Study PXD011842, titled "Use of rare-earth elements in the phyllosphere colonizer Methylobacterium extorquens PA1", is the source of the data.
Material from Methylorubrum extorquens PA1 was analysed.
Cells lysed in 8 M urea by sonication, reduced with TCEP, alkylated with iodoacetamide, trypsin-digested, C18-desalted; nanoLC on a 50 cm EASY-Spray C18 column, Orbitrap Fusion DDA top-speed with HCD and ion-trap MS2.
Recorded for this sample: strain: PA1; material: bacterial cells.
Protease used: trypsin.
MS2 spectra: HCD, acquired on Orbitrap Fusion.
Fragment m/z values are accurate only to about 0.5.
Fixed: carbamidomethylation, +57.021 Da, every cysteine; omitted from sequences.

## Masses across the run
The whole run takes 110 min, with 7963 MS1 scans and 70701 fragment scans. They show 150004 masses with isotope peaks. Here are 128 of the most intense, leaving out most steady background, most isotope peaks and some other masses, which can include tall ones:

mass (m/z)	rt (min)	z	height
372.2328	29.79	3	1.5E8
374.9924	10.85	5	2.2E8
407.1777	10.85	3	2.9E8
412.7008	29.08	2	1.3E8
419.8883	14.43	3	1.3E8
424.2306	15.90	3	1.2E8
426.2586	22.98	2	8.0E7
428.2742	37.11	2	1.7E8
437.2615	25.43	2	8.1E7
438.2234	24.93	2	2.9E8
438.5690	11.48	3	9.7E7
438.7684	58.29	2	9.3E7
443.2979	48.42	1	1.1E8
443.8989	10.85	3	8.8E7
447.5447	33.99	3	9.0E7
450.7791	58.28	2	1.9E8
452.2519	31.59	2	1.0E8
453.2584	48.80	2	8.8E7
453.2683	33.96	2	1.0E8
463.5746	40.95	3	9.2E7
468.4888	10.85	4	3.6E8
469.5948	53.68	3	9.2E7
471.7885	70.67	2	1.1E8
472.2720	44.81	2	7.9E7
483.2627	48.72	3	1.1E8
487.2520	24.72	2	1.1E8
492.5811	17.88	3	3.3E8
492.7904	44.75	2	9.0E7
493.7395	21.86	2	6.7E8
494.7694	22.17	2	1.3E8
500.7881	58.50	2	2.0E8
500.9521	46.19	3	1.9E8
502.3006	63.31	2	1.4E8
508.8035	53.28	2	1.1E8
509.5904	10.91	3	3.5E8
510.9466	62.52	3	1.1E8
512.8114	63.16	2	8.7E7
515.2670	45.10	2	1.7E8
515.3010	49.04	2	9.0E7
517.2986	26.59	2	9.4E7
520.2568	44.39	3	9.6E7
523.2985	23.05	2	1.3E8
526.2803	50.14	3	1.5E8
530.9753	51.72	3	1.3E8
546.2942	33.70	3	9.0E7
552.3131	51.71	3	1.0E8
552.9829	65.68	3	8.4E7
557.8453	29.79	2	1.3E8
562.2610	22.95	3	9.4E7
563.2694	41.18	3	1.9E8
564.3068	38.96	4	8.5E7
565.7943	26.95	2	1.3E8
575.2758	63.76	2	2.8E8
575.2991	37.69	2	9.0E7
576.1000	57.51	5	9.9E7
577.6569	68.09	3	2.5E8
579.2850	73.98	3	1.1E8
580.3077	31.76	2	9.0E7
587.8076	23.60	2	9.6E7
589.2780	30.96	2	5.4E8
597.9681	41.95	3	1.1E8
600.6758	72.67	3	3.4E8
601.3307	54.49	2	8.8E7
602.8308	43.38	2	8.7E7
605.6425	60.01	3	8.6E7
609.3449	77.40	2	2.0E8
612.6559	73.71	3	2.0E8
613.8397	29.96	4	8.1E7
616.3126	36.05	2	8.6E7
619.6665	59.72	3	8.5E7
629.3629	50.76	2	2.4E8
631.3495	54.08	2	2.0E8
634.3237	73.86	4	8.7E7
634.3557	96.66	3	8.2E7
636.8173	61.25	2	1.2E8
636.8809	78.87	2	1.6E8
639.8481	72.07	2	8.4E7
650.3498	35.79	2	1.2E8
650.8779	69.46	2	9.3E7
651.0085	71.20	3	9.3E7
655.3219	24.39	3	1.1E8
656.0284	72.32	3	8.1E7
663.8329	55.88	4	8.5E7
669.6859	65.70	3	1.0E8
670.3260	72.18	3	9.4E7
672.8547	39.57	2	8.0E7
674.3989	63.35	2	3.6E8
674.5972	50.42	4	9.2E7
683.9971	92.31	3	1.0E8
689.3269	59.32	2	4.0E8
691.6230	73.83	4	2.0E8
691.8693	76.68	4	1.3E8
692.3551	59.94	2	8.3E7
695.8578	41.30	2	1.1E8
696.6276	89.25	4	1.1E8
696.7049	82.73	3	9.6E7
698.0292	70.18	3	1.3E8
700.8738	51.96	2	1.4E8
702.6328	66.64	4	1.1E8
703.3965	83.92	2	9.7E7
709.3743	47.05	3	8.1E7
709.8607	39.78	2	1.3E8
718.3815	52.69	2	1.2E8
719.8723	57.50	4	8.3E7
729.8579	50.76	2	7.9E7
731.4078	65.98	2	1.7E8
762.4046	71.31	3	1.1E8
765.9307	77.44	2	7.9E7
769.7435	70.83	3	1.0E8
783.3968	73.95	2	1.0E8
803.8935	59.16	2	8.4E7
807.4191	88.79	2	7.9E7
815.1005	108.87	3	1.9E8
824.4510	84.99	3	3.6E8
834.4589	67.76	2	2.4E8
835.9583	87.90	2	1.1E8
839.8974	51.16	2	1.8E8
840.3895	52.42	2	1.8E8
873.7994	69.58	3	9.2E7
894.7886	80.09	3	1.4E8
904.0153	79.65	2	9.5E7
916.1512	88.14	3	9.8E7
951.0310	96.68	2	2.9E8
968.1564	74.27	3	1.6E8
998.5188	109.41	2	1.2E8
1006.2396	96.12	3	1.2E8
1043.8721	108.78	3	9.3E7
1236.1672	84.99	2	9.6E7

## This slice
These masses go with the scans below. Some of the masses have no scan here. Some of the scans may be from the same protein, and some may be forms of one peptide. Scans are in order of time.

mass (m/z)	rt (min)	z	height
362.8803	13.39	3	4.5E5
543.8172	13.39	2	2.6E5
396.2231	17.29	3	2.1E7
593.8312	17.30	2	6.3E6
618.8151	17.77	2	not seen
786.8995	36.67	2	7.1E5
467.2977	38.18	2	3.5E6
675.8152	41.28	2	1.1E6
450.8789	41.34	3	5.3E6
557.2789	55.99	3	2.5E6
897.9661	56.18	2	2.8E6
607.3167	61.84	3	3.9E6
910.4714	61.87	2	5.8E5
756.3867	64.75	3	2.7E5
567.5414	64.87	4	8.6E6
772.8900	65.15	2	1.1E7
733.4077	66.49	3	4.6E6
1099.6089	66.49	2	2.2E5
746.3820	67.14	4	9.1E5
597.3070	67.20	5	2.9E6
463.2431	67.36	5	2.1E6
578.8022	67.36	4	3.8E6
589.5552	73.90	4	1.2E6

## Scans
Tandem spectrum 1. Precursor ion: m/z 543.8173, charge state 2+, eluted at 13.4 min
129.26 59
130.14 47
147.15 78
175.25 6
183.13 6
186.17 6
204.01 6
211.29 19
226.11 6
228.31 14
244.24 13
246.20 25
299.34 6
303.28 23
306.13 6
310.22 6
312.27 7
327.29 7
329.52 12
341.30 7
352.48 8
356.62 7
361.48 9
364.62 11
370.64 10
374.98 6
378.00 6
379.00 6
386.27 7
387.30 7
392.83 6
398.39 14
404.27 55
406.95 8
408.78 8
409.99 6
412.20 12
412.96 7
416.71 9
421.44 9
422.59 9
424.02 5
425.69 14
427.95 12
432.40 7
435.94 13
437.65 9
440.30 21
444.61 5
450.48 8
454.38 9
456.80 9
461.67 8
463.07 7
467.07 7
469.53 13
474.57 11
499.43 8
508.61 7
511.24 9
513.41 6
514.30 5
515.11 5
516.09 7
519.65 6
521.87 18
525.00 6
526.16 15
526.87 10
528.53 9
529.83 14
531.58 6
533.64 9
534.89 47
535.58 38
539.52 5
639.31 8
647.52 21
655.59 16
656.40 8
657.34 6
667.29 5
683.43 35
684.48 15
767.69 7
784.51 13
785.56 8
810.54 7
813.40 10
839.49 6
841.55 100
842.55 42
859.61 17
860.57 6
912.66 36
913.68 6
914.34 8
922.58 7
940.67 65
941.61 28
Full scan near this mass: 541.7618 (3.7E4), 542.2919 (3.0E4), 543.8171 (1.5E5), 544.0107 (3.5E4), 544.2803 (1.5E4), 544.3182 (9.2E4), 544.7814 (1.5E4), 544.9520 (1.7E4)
Interpreted peaks:
147.15 → y1
246.20 → y2
303.28 → y3
404.27 → y4
647.52 → y6
859.61 → y8
228.31 → b2
327.29 → b3
440.30 → b4
683.43 → b6
784.51 → b7
841.55 → b8
940.67 → b9
129.26 → y1-H2O
386.27 → y4-H2O
310.22 → b3-NH3
922.58 → b9-H2O
299.34 → a3
421.44 → b8 2+ or y8-H2O 2+
534.89 → precursor-H2O 2+
684.48 → b6 isotope
785.56 → b7 isotope
842.55 → b8 isotope
860.57 → y8 isotope
941.61 → b9 isotope
Peptide call: ARVLNETGVK
Match probability: 99%
Protein: Catalase (katA, A0A1S1NVM4, Methylorubrum extorquens)

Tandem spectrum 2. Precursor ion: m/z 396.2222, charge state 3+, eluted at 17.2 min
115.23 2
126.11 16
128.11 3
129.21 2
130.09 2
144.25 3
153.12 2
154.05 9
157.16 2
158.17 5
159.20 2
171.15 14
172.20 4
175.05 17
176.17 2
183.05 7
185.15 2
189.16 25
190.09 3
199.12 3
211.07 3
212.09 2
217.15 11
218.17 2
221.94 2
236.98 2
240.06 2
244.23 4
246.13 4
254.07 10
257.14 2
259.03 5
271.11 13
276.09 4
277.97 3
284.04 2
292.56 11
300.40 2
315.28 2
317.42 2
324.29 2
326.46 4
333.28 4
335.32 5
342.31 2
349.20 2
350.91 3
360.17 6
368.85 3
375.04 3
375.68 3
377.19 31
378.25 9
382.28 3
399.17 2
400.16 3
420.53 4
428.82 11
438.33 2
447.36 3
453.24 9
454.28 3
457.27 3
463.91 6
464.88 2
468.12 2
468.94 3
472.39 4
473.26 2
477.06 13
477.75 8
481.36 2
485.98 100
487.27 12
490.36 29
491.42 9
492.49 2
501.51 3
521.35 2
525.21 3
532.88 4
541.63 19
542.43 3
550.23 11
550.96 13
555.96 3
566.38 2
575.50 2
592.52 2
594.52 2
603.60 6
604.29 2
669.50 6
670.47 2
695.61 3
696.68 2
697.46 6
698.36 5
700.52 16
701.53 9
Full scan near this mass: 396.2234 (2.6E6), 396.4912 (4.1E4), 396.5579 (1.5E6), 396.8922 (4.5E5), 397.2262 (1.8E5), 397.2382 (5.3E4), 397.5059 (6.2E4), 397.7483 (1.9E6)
Interpreted peaks:
175.05 → y1
377.19 → y3
490.36 → y4
700.52 → y6
428.82 → y7 2+
485.98 → y8 2+
550.23 → y9 2+
217.15 → b2
487.27 → b4
292.56 → b5 2+
697.46 → b6
477.06 → y8-H2O 2+
189.16 → a2 or y3 2+
378.25 → y3 isotope
491.42 → y4 isotope
701.53 → y6 isotope
Peptide call: SENRPILTTR
Match probability: 99%
Protein: Catalase (katA, A0A1S1NVM4, Methylorubrum extorquens)

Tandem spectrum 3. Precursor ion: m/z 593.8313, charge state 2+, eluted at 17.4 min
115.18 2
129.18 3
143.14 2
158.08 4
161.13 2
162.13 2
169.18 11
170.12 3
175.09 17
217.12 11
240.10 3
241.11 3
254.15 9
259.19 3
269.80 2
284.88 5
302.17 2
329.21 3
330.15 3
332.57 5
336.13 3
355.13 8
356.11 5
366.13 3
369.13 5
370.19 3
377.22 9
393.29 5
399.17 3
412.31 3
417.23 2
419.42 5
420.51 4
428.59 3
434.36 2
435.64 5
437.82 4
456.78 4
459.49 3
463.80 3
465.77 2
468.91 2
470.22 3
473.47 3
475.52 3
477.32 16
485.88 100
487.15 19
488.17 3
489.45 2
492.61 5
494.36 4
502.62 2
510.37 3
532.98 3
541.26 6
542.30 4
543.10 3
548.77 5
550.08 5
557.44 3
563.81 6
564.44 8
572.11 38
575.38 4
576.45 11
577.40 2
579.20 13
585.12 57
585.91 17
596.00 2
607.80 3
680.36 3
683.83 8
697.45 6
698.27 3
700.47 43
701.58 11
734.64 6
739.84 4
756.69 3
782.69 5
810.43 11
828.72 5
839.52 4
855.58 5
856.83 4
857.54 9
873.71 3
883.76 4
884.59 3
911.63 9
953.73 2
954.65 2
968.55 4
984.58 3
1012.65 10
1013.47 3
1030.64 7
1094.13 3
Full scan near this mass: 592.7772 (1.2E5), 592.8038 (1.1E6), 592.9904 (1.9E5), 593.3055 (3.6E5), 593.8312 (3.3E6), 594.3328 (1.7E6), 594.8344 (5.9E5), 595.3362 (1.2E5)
The same neutral mass as scan 2, at another charge and at about the same time. The peaks in common include that scan's b2, b4, b6, y1, y3, y6 and y8 2+.
Interpreted peaks:
175.09 → y1
377.22 → y3
700.47 → y6
485.88 → y8 2+
217.12 → b2
487.15 → b4
697.45 → b6
810.43 → b7
911.63 → b8
1012.65 → b9
158.08 → y1-NH3
259.19 → y2-NH3
839.52 → y7-NH3
470.22 → b4-NH3
680.36 → b6-NH3
585.12 → precursor-H2O 2+
488.17 → b4 isotope
698.27 → b6 isotope
701.58 → y6 isotope
1013.47 → b9 isotope
Peptide call: SENRPILTTR
Match probability: 99%
Protein: Catalase (katA, A0A1S1NVM4, Methylorubrum extorquens)

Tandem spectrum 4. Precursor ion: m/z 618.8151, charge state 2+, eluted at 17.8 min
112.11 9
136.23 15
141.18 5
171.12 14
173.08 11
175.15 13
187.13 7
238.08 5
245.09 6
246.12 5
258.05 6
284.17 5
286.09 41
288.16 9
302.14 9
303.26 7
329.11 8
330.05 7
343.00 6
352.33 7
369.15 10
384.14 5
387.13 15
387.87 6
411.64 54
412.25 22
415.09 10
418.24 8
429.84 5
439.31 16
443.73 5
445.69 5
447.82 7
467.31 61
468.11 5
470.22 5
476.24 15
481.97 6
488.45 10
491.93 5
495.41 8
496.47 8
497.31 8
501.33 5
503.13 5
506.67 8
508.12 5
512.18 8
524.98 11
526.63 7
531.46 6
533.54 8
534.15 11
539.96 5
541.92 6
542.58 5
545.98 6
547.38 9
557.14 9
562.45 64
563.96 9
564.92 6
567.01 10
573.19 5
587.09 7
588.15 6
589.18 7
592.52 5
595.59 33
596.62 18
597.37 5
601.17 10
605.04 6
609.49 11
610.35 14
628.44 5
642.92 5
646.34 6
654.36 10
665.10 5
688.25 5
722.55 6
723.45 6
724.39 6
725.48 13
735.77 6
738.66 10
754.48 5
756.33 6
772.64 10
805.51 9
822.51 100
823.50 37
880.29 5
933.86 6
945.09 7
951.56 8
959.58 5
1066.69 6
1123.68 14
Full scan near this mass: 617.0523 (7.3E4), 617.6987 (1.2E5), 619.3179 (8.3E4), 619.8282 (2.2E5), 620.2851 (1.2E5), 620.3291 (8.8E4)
Interpreted peaks:
175.15 → y1
439.31 → y3
654.36 → y5
725.48 → y6
822.51 → y7
411.64 → y7 2+
951.56 → y8
476.24 → y8 2+
1123.68 → y10
562.45 → y10 2+
171.12 → b2
286.09 → b3
415.09 → b4
512.18 → b5
805.51 → y7-NH3
467.31 → y8-H2O 2+
524.98 → y9-H2O 2+
387.13 → a4
136.23 → imm. Y
823.50 → y7 isotope
Peptide call: IGDEPASKYTR
Match probability: 99%
Protein: Catalase (katA, A0A1S1NVM4, Methylorubrum extorquens)

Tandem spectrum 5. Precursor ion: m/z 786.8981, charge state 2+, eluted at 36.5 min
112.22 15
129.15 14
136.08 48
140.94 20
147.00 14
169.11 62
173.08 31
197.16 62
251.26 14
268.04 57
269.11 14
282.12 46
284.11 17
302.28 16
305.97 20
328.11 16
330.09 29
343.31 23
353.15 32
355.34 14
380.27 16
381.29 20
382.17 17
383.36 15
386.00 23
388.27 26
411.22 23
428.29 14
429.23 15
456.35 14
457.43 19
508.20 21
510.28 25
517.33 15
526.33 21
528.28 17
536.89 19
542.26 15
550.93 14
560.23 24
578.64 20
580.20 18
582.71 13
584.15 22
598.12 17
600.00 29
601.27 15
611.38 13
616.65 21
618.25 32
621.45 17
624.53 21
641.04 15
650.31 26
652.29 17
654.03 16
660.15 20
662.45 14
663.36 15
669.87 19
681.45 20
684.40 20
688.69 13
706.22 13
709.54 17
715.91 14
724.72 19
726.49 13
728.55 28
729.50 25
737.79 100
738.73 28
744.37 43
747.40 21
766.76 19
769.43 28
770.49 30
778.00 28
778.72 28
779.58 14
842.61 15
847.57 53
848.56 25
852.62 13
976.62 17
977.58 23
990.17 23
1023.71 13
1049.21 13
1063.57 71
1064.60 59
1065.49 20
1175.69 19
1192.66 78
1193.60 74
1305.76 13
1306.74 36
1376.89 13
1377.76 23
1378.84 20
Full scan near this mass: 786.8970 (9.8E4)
Interpreted peaks:
388.27 → y4
517.33 → y5
618.25 → y6
847.57 → y8
976.62 → y9
1063.57 → y10
1192.66 → y11
1305.76 → y12
1376.89 → y13
737.79 → y14 2+
197.16 → b2
268.04 → b3
381.29 → b4
510.28 → b5
726.49 → b7
169.11 → a2
778.00 → precursor-H2O 2+
848.56 → y8 isotope
1064.60 → y10 isotope
1193.60 → y11 isotope
Peptide call: VPAIESETQTEAAAR
Match probability: 99%
Protein: Uncharacterized protein (TK0001_0682, A0A2N9AIU1, Methylorubrum extorquens)

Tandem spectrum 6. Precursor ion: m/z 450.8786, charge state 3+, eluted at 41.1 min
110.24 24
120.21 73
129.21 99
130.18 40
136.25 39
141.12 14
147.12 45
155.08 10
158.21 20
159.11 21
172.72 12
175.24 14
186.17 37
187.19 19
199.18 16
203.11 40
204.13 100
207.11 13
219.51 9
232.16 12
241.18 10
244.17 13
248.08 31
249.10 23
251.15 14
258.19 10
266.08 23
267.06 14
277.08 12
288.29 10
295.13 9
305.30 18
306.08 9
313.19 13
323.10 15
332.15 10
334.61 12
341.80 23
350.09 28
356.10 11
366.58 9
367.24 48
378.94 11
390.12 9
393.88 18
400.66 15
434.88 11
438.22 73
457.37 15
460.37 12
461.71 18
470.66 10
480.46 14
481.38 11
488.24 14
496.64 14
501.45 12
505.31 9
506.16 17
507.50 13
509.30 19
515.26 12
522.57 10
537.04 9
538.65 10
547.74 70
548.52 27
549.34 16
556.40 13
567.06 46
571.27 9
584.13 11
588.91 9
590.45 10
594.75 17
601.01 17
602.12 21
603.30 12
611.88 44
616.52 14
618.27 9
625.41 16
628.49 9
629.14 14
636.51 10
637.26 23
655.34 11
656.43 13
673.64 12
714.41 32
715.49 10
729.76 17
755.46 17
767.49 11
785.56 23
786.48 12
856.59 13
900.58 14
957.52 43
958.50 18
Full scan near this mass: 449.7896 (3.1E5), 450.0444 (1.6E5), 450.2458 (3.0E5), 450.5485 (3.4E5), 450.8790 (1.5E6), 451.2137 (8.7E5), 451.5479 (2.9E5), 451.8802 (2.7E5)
Interpreted peaks:
147.12 → y1
204.13 → y2
367.24 → y3
438.22 → y4
714.41 → y6
957.52 → y8
547.74 → y9 2+
611.88 → y11 2+
637.26 → b7
457.37 → b9 2+
186.17 → b3 or y2-H2O
110.24 → imm. H
120.21 → imm. F
136.25 → imm. Y
159.11 → imm. W
715.49 → y6 isotope
958.50 → y8 isotope
Peptide call: GAGAHGWFEAYGK
Match probability: 99%
Protein: Catalase (katA, A0A1S1NVM4, Methylorubrum extorquens)

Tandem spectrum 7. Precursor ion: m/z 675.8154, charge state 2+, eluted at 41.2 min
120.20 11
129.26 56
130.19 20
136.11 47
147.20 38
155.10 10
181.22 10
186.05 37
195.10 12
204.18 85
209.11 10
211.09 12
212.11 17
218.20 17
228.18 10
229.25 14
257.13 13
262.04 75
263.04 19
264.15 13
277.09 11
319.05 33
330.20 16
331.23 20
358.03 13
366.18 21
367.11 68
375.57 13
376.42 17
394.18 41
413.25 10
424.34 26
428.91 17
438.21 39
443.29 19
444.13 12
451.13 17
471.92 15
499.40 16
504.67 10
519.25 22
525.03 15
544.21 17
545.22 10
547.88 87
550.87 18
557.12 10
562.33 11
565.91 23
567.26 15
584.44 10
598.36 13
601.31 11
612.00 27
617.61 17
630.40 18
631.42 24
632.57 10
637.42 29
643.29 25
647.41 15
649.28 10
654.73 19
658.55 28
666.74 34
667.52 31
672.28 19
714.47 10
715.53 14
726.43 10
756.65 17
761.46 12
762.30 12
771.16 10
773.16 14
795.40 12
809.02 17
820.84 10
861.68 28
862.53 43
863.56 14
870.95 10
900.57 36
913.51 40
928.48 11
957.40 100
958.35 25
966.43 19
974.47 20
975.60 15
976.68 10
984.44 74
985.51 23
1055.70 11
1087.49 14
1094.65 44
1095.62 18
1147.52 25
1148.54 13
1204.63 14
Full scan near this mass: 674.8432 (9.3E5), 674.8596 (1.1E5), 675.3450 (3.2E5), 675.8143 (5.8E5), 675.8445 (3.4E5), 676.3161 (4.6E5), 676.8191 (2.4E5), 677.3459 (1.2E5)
The same neutral mass as scan 6, at another charge and at about the same time. The peaks in common include that scan's y1, y2, y3, y4, y6, y8, y9 2+ and y11 2+.
Interpreted peaks:
147.20 → y1
204.18 → y2
367.11 → y3
438.21 → y4
567.26 → y5
714.47 → y6
900.57 → y7
957.40 → y8
1094.65 → y9
547.88 → y9 2+
612.00 → y11 2+
647.41 → y12 2+
186.05 → b3
257.13 → b4
394.18 → b5
637.42 → b7
913.51 → b9
984.44 → b10
1147.52 → b11
966.43 → b10-H2O
229.25 → a4
366.18 → a5
129.26 → b2 or y1-H2O
451.13 → b6 or y7 2+
1204.63 → b12 or y11-H2O
666.74 → precursor-H2O 2+
120.20 → imm. F
136.11 → imm. Y
958.35 → y8 isotope
985.51 → b10 isotope
1095.62 → y9 isotope
1148.54 → b11 isotope
Peptide call: GAGAHGWFEAYGK
Match probability: 99%
Protein: Catalase (katA, A0A1S1NVM4, Methylorubrum extorquens)

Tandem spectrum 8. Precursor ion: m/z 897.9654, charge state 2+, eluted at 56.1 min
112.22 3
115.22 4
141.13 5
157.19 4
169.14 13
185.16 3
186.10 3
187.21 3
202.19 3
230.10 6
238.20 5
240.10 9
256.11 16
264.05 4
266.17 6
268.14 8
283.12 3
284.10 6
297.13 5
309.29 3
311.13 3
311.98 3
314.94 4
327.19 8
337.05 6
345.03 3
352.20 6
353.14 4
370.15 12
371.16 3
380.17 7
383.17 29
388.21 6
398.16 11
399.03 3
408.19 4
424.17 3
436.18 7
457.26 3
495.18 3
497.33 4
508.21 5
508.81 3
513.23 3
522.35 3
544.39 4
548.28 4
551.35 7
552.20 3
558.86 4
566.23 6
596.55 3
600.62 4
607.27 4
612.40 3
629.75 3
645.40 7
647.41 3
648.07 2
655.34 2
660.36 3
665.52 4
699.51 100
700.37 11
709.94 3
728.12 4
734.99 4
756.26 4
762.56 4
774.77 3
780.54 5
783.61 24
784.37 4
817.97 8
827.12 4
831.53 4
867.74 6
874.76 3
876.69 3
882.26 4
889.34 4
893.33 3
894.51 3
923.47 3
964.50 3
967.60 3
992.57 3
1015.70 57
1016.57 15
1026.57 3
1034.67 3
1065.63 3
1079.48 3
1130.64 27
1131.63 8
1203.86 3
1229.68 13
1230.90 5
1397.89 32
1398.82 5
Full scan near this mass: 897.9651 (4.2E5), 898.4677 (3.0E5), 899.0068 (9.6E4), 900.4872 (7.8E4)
Interpreted peaks:
388.21 → y3
645.40 → y6
831.53 → y8
1015.70 → y10
1130.64 → y11
1229.68 → y12
1397.89 → y14
699.51 → y14 2+
783.61 → y16 2+
230.10 → b3
327.19 → b4
398.16 → b5
665.52 → b8
780.54 → b9
964.50 → b11
817.97 → y17-H2O 2+
309.29 → b4-H2O
380.17 → b5-H2O
548.28 → b7-H2O
647.41 → b8-H2O
115.22 → a2
202.19 → a3
370.15 → a5 or y3-H2O
399.03 → b5 isotope
1016.57 → y10 isotope
1131.63 → y11 isotope
1398.82 → y14 isotope
Peptide call: AASPAPAVDPSSVAADQLK
Match probability: 99%
Protein: UPF0335 protein BK022_24425 (BK022_24425, A0A1S1P472, Methylorubrum extorquens)

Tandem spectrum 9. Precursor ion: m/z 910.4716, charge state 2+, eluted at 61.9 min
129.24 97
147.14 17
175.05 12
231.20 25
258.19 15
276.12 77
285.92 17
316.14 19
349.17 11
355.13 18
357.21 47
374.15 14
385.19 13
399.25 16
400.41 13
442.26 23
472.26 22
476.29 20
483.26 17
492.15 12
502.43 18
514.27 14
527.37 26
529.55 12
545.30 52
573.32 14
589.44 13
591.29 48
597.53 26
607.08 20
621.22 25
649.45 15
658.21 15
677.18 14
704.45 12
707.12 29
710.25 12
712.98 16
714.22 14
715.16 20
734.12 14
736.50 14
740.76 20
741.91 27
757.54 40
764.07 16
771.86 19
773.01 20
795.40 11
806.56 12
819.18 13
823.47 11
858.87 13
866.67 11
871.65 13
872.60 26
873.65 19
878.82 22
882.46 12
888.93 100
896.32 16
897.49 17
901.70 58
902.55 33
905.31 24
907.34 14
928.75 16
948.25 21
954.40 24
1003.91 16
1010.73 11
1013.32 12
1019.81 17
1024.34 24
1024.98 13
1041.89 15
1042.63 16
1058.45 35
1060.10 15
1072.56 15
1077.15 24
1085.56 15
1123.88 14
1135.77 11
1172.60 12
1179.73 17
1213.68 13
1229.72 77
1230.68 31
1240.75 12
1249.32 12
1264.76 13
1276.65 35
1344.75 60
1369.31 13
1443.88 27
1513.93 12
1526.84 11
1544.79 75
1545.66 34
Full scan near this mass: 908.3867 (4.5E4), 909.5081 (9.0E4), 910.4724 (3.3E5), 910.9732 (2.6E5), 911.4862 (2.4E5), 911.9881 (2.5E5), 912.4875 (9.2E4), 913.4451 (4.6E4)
Interpreted peaks:
147.14 → y1
374.15 → y3
545.30 → y5
757.54 → y7
872.60 → y8
1058.45 → y9
1172.60 → y10
1229.72 → y11
1344.75 → y12
1443.88 → y13
1544.79 → y14
773.01 → y14 2+
276.12 → b2
476.29 → b4
591.29 → b5
129.24 → y1-H2O
357.21 → y3-NH3
527.37 → y5-H2O
1526.84 → y14-H2O
258.19 → b2-H2O
573.32 → b5-H2O
349.17 → a3
901.70 → precursor-H2O 2+
1230.68 → y11 isotope
1545.66 → y14 isotope
Peptide call: FKTVDGNWDLVGNNLK
Match probability: 99%
Protein: Catalase (katA, A0A1S1NVM4, Methylorubrum extorquens)

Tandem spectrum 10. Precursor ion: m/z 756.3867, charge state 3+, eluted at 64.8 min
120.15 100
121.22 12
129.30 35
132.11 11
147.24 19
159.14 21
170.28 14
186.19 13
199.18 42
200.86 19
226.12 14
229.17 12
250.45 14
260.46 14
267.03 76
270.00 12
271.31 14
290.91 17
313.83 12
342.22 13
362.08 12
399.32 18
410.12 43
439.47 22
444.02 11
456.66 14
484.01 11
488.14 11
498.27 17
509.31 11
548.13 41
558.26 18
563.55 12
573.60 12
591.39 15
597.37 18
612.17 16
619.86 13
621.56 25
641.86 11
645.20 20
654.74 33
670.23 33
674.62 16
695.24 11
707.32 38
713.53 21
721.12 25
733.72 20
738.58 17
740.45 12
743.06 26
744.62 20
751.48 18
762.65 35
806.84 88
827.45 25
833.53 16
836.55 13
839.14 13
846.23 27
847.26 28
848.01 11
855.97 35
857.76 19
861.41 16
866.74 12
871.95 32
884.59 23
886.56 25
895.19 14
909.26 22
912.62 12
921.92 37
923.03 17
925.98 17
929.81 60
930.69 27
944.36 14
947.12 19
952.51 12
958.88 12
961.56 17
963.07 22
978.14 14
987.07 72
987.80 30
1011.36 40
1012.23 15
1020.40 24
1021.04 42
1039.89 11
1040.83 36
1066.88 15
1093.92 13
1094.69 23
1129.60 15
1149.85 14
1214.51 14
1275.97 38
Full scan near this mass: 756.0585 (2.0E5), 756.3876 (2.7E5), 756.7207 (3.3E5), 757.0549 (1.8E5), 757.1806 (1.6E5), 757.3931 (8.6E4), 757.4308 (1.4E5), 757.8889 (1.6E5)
Interpreted peaks:
147.24 → y1
199.18 → y3 2+
498.27 → y4
597.37 → y5
806.84 → y14 2+
855.97 → y15 2+
929.81 → y16 2+
987.07 → y17 2+
410.12 → b3
645.20 → b11 2+
670.23 → b17 3+
961.56 → y8-NH3
267.03 → a2
707.32 → y12 2+ or y18 3+
120.15 → imm. F
Peptide call: FFDFVAQHPEAIHMVTHLK
Match probability: 99%
Protein: Catalase (katA, A0A1S1NVM4, Methylorubrum extorquens)

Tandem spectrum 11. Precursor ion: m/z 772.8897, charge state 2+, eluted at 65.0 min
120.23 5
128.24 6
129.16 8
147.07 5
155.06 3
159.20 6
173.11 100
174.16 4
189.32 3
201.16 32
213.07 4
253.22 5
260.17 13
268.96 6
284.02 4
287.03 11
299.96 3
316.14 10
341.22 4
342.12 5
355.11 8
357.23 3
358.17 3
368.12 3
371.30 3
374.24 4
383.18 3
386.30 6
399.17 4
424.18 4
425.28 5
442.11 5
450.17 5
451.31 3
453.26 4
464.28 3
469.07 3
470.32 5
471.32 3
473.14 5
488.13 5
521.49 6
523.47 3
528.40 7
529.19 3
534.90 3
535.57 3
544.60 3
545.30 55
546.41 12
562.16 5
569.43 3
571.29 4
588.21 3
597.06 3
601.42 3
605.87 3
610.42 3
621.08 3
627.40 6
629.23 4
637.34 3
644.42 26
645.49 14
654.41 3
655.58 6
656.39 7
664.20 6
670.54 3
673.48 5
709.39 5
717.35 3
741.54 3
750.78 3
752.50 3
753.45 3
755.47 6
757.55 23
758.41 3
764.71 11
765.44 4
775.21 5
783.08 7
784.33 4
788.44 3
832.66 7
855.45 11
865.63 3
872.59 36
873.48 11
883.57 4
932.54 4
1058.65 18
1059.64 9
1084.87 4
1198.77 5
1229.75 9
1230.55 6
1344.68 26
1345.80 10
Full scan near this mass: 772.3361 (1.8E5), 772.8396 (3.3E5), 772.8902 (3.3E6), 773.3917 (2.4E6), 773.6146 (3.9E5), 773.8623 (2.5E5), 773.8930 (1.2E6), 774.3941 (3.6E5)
Relative to scan 9, the neutral mass is about 275.16 Da lighter. The peaks in common include that scan's y1, y3, y5, y7, y8, y9, y11 and y12. Shifted by that mass: scan 9's b4 to 201.16 (b2 here), b5 to 316.14 (b3 here).
Interpreted peaks:
147.07 → y1
260.17 → y2
374.24 → y3
545.30 → y5
644.42 → y6
757.55 → y7
872.59 → y8
1058.65 → y9
1229.75 → y11
1344.68 → y12
201.16 → b2
316.14 → b3
788.44 → b7
129.16 → y1-H2O
357.23 → y3-NH3
528.40 → y5-NH3
627.40 → y6-NH3
855.45 → y8-NH3
355.11 → b4-H2O
656.39 → b6-NH3
173.11 → a2
764.71 → precursor-NH3 2+
159.20 → imm. W
546.41 → y5 isotope
645.49 → y6 isotope
758.41 → y7 isotope
873.48 → y8 isotope
1059.64 → y9 isotope
1345.80 → y12 isotope
Peptide call: TVDGNWDLVGNNLK
Match probability: 99%
Protein: Catalase (katA, A0A1S1NVM4, Methylorubrum extorquens)

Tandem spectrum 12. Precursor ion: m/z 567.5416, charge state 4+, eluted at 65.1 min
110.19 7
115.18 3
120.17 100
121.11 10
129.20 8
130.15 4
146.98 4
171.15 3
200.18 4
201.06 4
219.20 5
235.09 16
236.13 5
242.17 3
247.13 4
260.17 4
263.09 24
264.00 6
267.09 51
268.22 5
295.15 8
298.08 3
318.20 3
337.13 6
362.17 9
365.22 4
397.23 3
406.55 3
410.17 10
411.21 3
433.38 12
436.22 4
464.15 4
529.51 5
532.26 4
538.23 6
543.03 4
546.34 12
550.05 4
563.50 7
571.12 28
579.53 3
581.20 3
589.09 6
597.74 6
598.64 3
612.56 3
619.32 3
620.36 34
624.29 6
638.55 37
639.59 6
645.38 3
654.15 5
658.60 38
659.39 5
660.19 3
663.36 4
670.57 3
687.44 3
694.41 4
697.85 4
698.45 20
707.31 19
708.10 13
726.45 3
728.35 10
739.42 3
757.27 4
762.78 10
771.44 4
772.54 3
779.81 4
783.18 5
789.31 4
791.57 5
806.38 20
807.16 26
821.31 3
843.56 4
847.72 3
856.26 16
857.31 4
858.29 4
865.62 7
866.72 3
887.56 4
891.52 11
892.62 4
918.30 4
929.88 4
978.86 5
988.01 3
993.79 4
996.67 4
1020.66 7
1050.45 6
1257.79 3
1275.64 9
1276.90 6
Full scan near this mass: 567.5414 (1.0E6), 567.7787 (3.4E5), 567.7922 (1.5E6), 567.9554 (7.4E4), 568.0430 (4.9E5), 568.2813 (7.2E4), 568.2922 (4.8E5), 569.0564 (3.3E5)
Same neutral mass as scan 10, at another charge and at about the same time. The peaks in common include that scan's b3, y1, y14 2+ and y15 2+.
Interpreted peaks:
146.98 → y1
260.17 → y2
397.23 → y3
728.35 → y6
433.38 → y7 2+
1275.64 → y11
638.55 → y11 2+
806.38 → y14 2+
856.26 → y15 2+
571.12 → y15 3+
620.36 → y16 3+
658.60 → y17 3+
295.15 → b2
410.17 → b3
267.09 → a2
707.31 → y12 2+ or y18 3+
110.19 → imm. H
120.17 → imm. F
411.21 → b3 isotope
Peptide call: FFDFVAQHPEAIHMVTHLK
Match probability: 99%
Protein: Catalase (katA, A0A1S1NVM4, Methylorubrum extorquens)

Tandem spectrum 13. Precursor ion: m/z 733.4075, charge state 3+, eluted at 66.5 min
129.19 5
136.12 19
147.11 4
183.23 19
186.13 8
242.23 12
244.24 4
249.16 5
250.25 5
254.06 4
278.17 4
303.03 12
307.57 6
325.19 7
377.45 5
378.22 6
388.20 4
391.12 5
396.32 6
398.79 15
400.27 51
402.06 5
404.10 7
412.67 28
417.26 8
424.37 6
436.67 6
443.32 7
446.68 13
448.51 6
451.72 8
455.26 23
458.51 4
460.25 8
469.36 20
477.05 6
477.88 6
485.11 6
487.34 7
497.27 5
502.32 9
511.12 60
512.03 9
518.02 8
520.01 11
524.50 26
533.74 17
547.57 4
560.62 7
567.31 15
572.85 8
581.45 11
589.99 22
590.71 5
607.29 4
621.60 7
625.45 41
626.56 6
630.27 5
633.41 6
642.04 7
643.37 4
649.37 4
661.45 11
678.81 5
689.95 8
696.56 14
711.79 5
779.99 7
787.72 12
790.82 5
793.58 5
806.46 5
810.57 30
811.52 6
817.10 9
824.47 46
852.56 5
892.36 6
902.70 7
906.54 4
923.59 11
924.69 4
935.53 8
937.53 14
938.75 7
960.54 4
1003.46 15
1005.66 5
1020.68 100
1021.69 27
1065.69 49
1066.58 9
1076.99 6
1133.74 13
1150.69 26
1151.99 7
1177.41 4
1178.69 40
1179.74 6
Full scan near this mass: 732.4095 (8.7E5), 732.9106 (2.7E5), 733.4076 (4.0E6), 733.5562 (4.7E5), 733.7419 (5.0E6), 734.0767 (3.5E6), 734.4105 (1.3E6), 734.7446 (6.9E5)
Interpreted peaks:
147.11 → y1
400.27 → y4
625.45 → y6
696.56 → y7
810.57 → y8
923.59 → y9
1020.68 → y10
511.12 → y10 2+
1133.74 → y11
567.31 → y11 2+
661.45 → b6
824.47 → b7
937.53 → b8
469.36 → b8 2+
1065.69 → b9
1178.69 → b10
589.99 → b10 2+
787.72 → b14 2+
129.19 → y1-H2O
906.54 → y9-NH3
643.37 → b6-H2O
806.46 → b7-H2O
136.12 → imm. Y
626.56 → y6 isotope
811.52 → y8 isotope
924.69 → y9 isotope
1021.69 → y10 isotope
1066.58 → b9 isotope
1179.74 → b10 isotope
Peptide call: YRVGANYLQLPINAPQPGVK
Match probability: 99%
Protein: Catalase (katA, A0A1S1NVM4, Methylorubrum extorquens)

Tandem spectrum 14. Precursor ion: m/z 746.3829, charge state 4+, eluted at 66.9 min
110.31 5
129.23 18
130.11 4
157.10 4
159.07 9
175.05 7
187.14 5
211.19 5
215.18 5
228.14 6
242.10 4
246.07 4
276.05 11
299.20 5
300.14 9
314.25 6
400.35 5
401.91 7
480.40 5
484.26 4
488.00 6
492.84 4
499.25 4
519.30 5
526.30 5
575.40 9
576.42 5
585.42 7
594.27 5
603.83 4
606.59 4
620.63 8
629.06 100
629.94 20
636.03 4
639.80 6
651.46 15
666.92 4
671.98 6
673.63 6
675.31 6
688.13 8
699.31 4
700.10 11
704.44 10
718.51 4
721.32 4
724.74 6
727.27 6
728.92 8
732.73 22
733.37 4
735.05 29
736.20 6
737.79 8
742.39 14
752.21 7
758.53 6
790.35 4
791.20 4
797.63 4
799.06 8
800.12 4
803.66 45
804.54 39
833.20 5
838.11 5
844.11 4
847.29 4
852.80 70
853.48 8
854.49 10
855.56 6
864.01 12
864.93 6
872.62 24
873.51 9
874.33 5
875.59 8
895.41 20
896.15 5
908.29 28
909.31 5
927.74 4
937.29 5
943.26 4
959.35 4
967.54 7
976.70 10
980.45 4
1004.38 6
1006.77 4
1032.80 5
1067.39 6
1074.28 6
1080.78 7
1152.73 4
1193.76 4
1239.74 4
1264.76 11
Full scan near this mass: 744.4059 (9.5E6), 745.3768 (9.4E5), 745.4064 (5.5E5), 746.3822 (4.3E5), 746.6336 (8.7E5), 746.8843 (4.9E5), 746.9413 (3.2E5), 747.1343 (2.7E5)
Interpreted peaks:
175.05 → y1
959.35 → y7
629.06 → y10 2+
735.05 → y12 2+
799.06 → y13 2+
872.62 → y14 2+
908.29 → y15 2+
976.70 → y16 2+
651.46 → y16 3+
732.73 → y18 3+
803.66 → y20 3+
852.80 → y21 3+
895.41 → y22 3+
187.14 → b2
300.14 → b3
575.40 → b5
620.63 → b11 2+
159.07 → imm. W
Peptide call: DAIKFPDMIHAFKPDPVTNRQEAWR
Match probability: 99%
Protein: Catalase (katA, A0A1S1NVM4, Methylorubrum extorquens)

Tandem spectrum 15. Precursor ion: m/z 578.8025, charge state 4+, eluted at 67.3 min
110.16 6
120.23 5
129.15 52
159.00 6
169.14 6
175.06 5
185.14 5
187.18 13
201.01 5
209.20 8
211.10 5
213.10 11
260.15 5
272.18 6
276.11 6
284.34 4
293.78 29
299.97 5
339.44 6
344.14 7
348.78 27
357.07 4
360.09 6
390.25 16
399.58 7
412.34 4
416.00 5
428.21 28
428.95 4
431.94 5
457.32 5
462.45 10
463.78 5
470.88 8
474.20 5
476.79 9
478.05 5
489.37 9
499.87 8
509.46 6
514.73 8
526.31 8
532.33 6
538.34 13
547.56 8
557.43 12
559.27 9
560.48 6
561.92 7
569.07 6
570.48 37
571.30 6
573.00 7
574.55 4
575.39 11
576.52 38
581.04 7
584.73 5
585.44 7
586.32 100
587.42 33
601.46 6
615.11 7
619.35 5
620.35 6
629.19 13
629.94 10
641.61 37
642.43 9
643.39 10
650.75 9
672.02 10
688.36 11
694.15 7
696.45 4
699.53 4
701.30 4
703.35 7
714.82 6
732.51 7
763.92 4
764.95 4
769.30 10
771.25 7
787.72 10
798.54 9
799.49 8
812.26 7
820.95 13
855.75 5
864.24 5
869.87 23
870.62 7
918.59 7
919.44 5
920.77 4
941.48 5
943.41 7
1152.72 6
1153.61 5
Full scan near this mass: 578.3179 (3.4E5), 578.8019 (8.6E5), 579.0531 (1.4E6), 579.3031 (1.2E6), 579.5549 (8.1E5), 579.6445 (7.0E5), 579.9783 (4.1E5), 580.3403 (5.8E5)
Compared with scan 14, this peptide measures about 670.32 Da lighter. The peaks in common include that scan's b2, b5 and y1. Shifted by that mass, divided by the ion's charge: that scan's y10 2+ to 293.78 (y5 2+ here), y15 2+ to 573.00 (y10 2+ here), y16 2+ to 641.61 (y11 2+ here), y21 3+ to 629.19 (y16 3+ here), y22 3+ to 672.02 (y17 3+ here).
Interpreted peaks:
175.06 → y1
390.25 → y3
489.37 → y4
586.32 → y5
293.78 → y5 2+
701.30 → y6
798.54 → y7
573.00 → y10 2+
641.61 → y11 2+
820.95 → y14 2+
869.87 → y15 2+
629.19 → y16 3+
672.02 → y17 3+
187.18 → b2
428.21 → b4
575.39 → b5
918.59 → b8
538.34 → b14 3+
169.14 → b2-H2O
557.43 → b5-H2O
769.30 → b7-H2O
110.16 → imm. H
120.23 → imm. F
587.42 → y5 isotope
Peptide call: DAIKFPDMIHAFKPDPVTNR
Match probability: 99%
Protein: Catalase (katA, A0A1S1NVM4, Methylorubrum extorquens)

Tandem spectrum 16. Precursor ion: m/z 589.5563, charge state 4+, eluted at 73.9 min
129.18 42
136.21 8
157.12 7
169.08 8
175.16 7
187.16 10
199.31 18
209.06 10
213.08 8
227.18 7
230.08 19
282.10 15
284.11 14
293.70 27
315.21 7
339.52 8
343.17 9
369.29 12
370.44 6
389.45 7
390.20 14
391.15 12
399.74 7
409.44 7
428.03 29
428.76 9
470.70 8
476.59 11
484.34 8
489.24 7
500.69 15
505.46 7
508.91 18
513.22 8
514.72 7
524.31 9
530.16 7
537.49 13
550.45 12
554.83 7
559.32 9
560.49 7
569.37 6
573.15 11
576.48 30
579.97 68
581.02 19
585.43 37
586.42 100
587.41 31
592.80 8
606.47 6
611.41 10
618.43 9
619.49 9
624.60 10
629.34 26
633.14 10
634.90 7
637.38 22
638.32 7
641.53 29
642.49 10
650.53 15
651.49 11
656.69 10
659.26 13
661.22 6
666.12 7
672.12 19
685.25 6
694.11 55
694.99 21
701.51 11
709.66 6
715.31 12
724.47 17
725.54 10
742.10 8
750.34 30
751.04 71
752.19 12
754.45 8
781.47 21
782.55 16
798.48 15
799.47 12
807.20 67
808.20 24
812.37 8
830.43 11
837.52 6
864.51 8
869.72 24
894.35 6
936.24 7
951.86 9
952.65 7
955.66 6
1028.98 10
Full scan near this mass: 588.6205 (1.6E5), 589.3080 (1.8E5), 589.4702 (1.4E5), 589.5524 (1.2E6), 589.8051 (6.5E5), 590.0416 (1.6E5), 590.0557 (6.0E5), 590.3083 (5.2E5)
Relative to scan 15, the neutral mass is about 43.02 Da heavier. Recurring here: scan 15's y3, y4, y5, y6, y7, y10 2+, y11 2+ and y15 2+. Moved by the same mass: that scan's b2 to 230.08, b5 to 618.43.
Interpreted peaks:
175.16 → y1
390.20 → y3
489.24 → y4
586.42 → y5
701.51 → y6
798.48 → y7
399.74 → y7 2+
573.15 → y10 2+
641.53 → y11 2+
869.72 → y15 2+
579.97 → y15 3+
230.08 → b2
343.17 → b3
618.43 → b5
830.43 → b7
606.47 → b10 2+
157.12 → y1-H2O
569.37 → y5-NH3
315.21 → a3
715.31 → b6 or b12 2+
585.43 → precursor-H2O 4+
587.41 → y5 isotope
Peptide call: (carb)-DAIKFPDMIHAFKPDPVTNR
Match probability: 70%
Close rivals: other - 30%
Protein: Catalase (katA, A0A1S1NVM4, Methylorubrum extorquens), if the peptide is right

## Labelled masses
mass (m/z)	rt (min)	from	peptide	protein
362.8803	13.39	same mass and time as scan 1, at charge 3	ARVLNETGVK	katA
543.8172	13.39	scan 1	ARVLNETGVK	katA
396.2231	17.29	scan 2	SENRPILTTR	katA
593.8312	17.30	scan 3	SENRPILTTR	katA
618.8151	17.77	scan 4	IGDEPASKYTR	katA
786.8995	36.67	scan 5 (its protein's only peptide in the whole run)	VPAIESETQTEAAAR	Uncharacterized protein (A0A2N9AIU1) (rests on one peptide)
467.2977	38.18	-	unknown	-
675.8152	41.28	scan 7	GAGAHGWFEAYGK	katA
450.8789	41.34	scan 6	GAGAHGWFEAYGK	katA
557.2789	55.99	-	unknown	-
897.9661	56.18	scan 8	AASPAPAVDPSSVAADQLK	UPF0335 protein BK022_24425 (A0A1S1P472)
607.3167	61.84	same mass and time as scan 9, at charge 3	FKTVDGNWDLVGNNLK	katA
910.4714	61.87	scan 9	FKTVDGNWDLVGNNLK	katA
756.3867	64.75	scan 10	FFDFVAQHPEAIHMVTHLK	katA
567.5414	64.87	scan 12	FFDFVAQHPEAIHMVTHLK	katA
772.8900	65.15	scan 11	TVDGNWDLVGNNLK	katA
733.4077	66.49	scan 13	YRVGANYLQLPINAPQPGVK	katA
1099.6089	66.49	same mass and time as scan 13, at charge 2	YRVGANYLQLPINAPQPGVK	katA
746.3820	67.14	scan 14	DAIKFPDMIHAFKPDPVTNRQEAWR	katA
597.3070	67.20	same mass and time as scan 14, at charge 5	DAIKFPDMIHAFKPDPVTNRQEAWR	katA
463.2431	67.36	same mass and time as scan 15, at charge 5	DAIKFPDMIHAFKPDPVTNR	katA
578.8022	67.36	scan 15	DAIKFPDMIHAFKPDPVTNR	katA
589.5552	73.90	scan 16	(carb)-DAIKFPDMIHAFKPDPVTNR (uncertain)	katA, if the peptide is right

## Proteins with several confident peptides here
- Scans 1, 2, 3, 4, 6, 7, 9, 10, 11, 12, 13, 14 and 15: 10 peptides of Catalase (katA, A0A1S1NVM4, Methylorubrum extorquens). These scans cover residues 2-11, 59-92, 122-137, 143-186 and 350-369 of its 530 residues. Scan 16 may belong here too.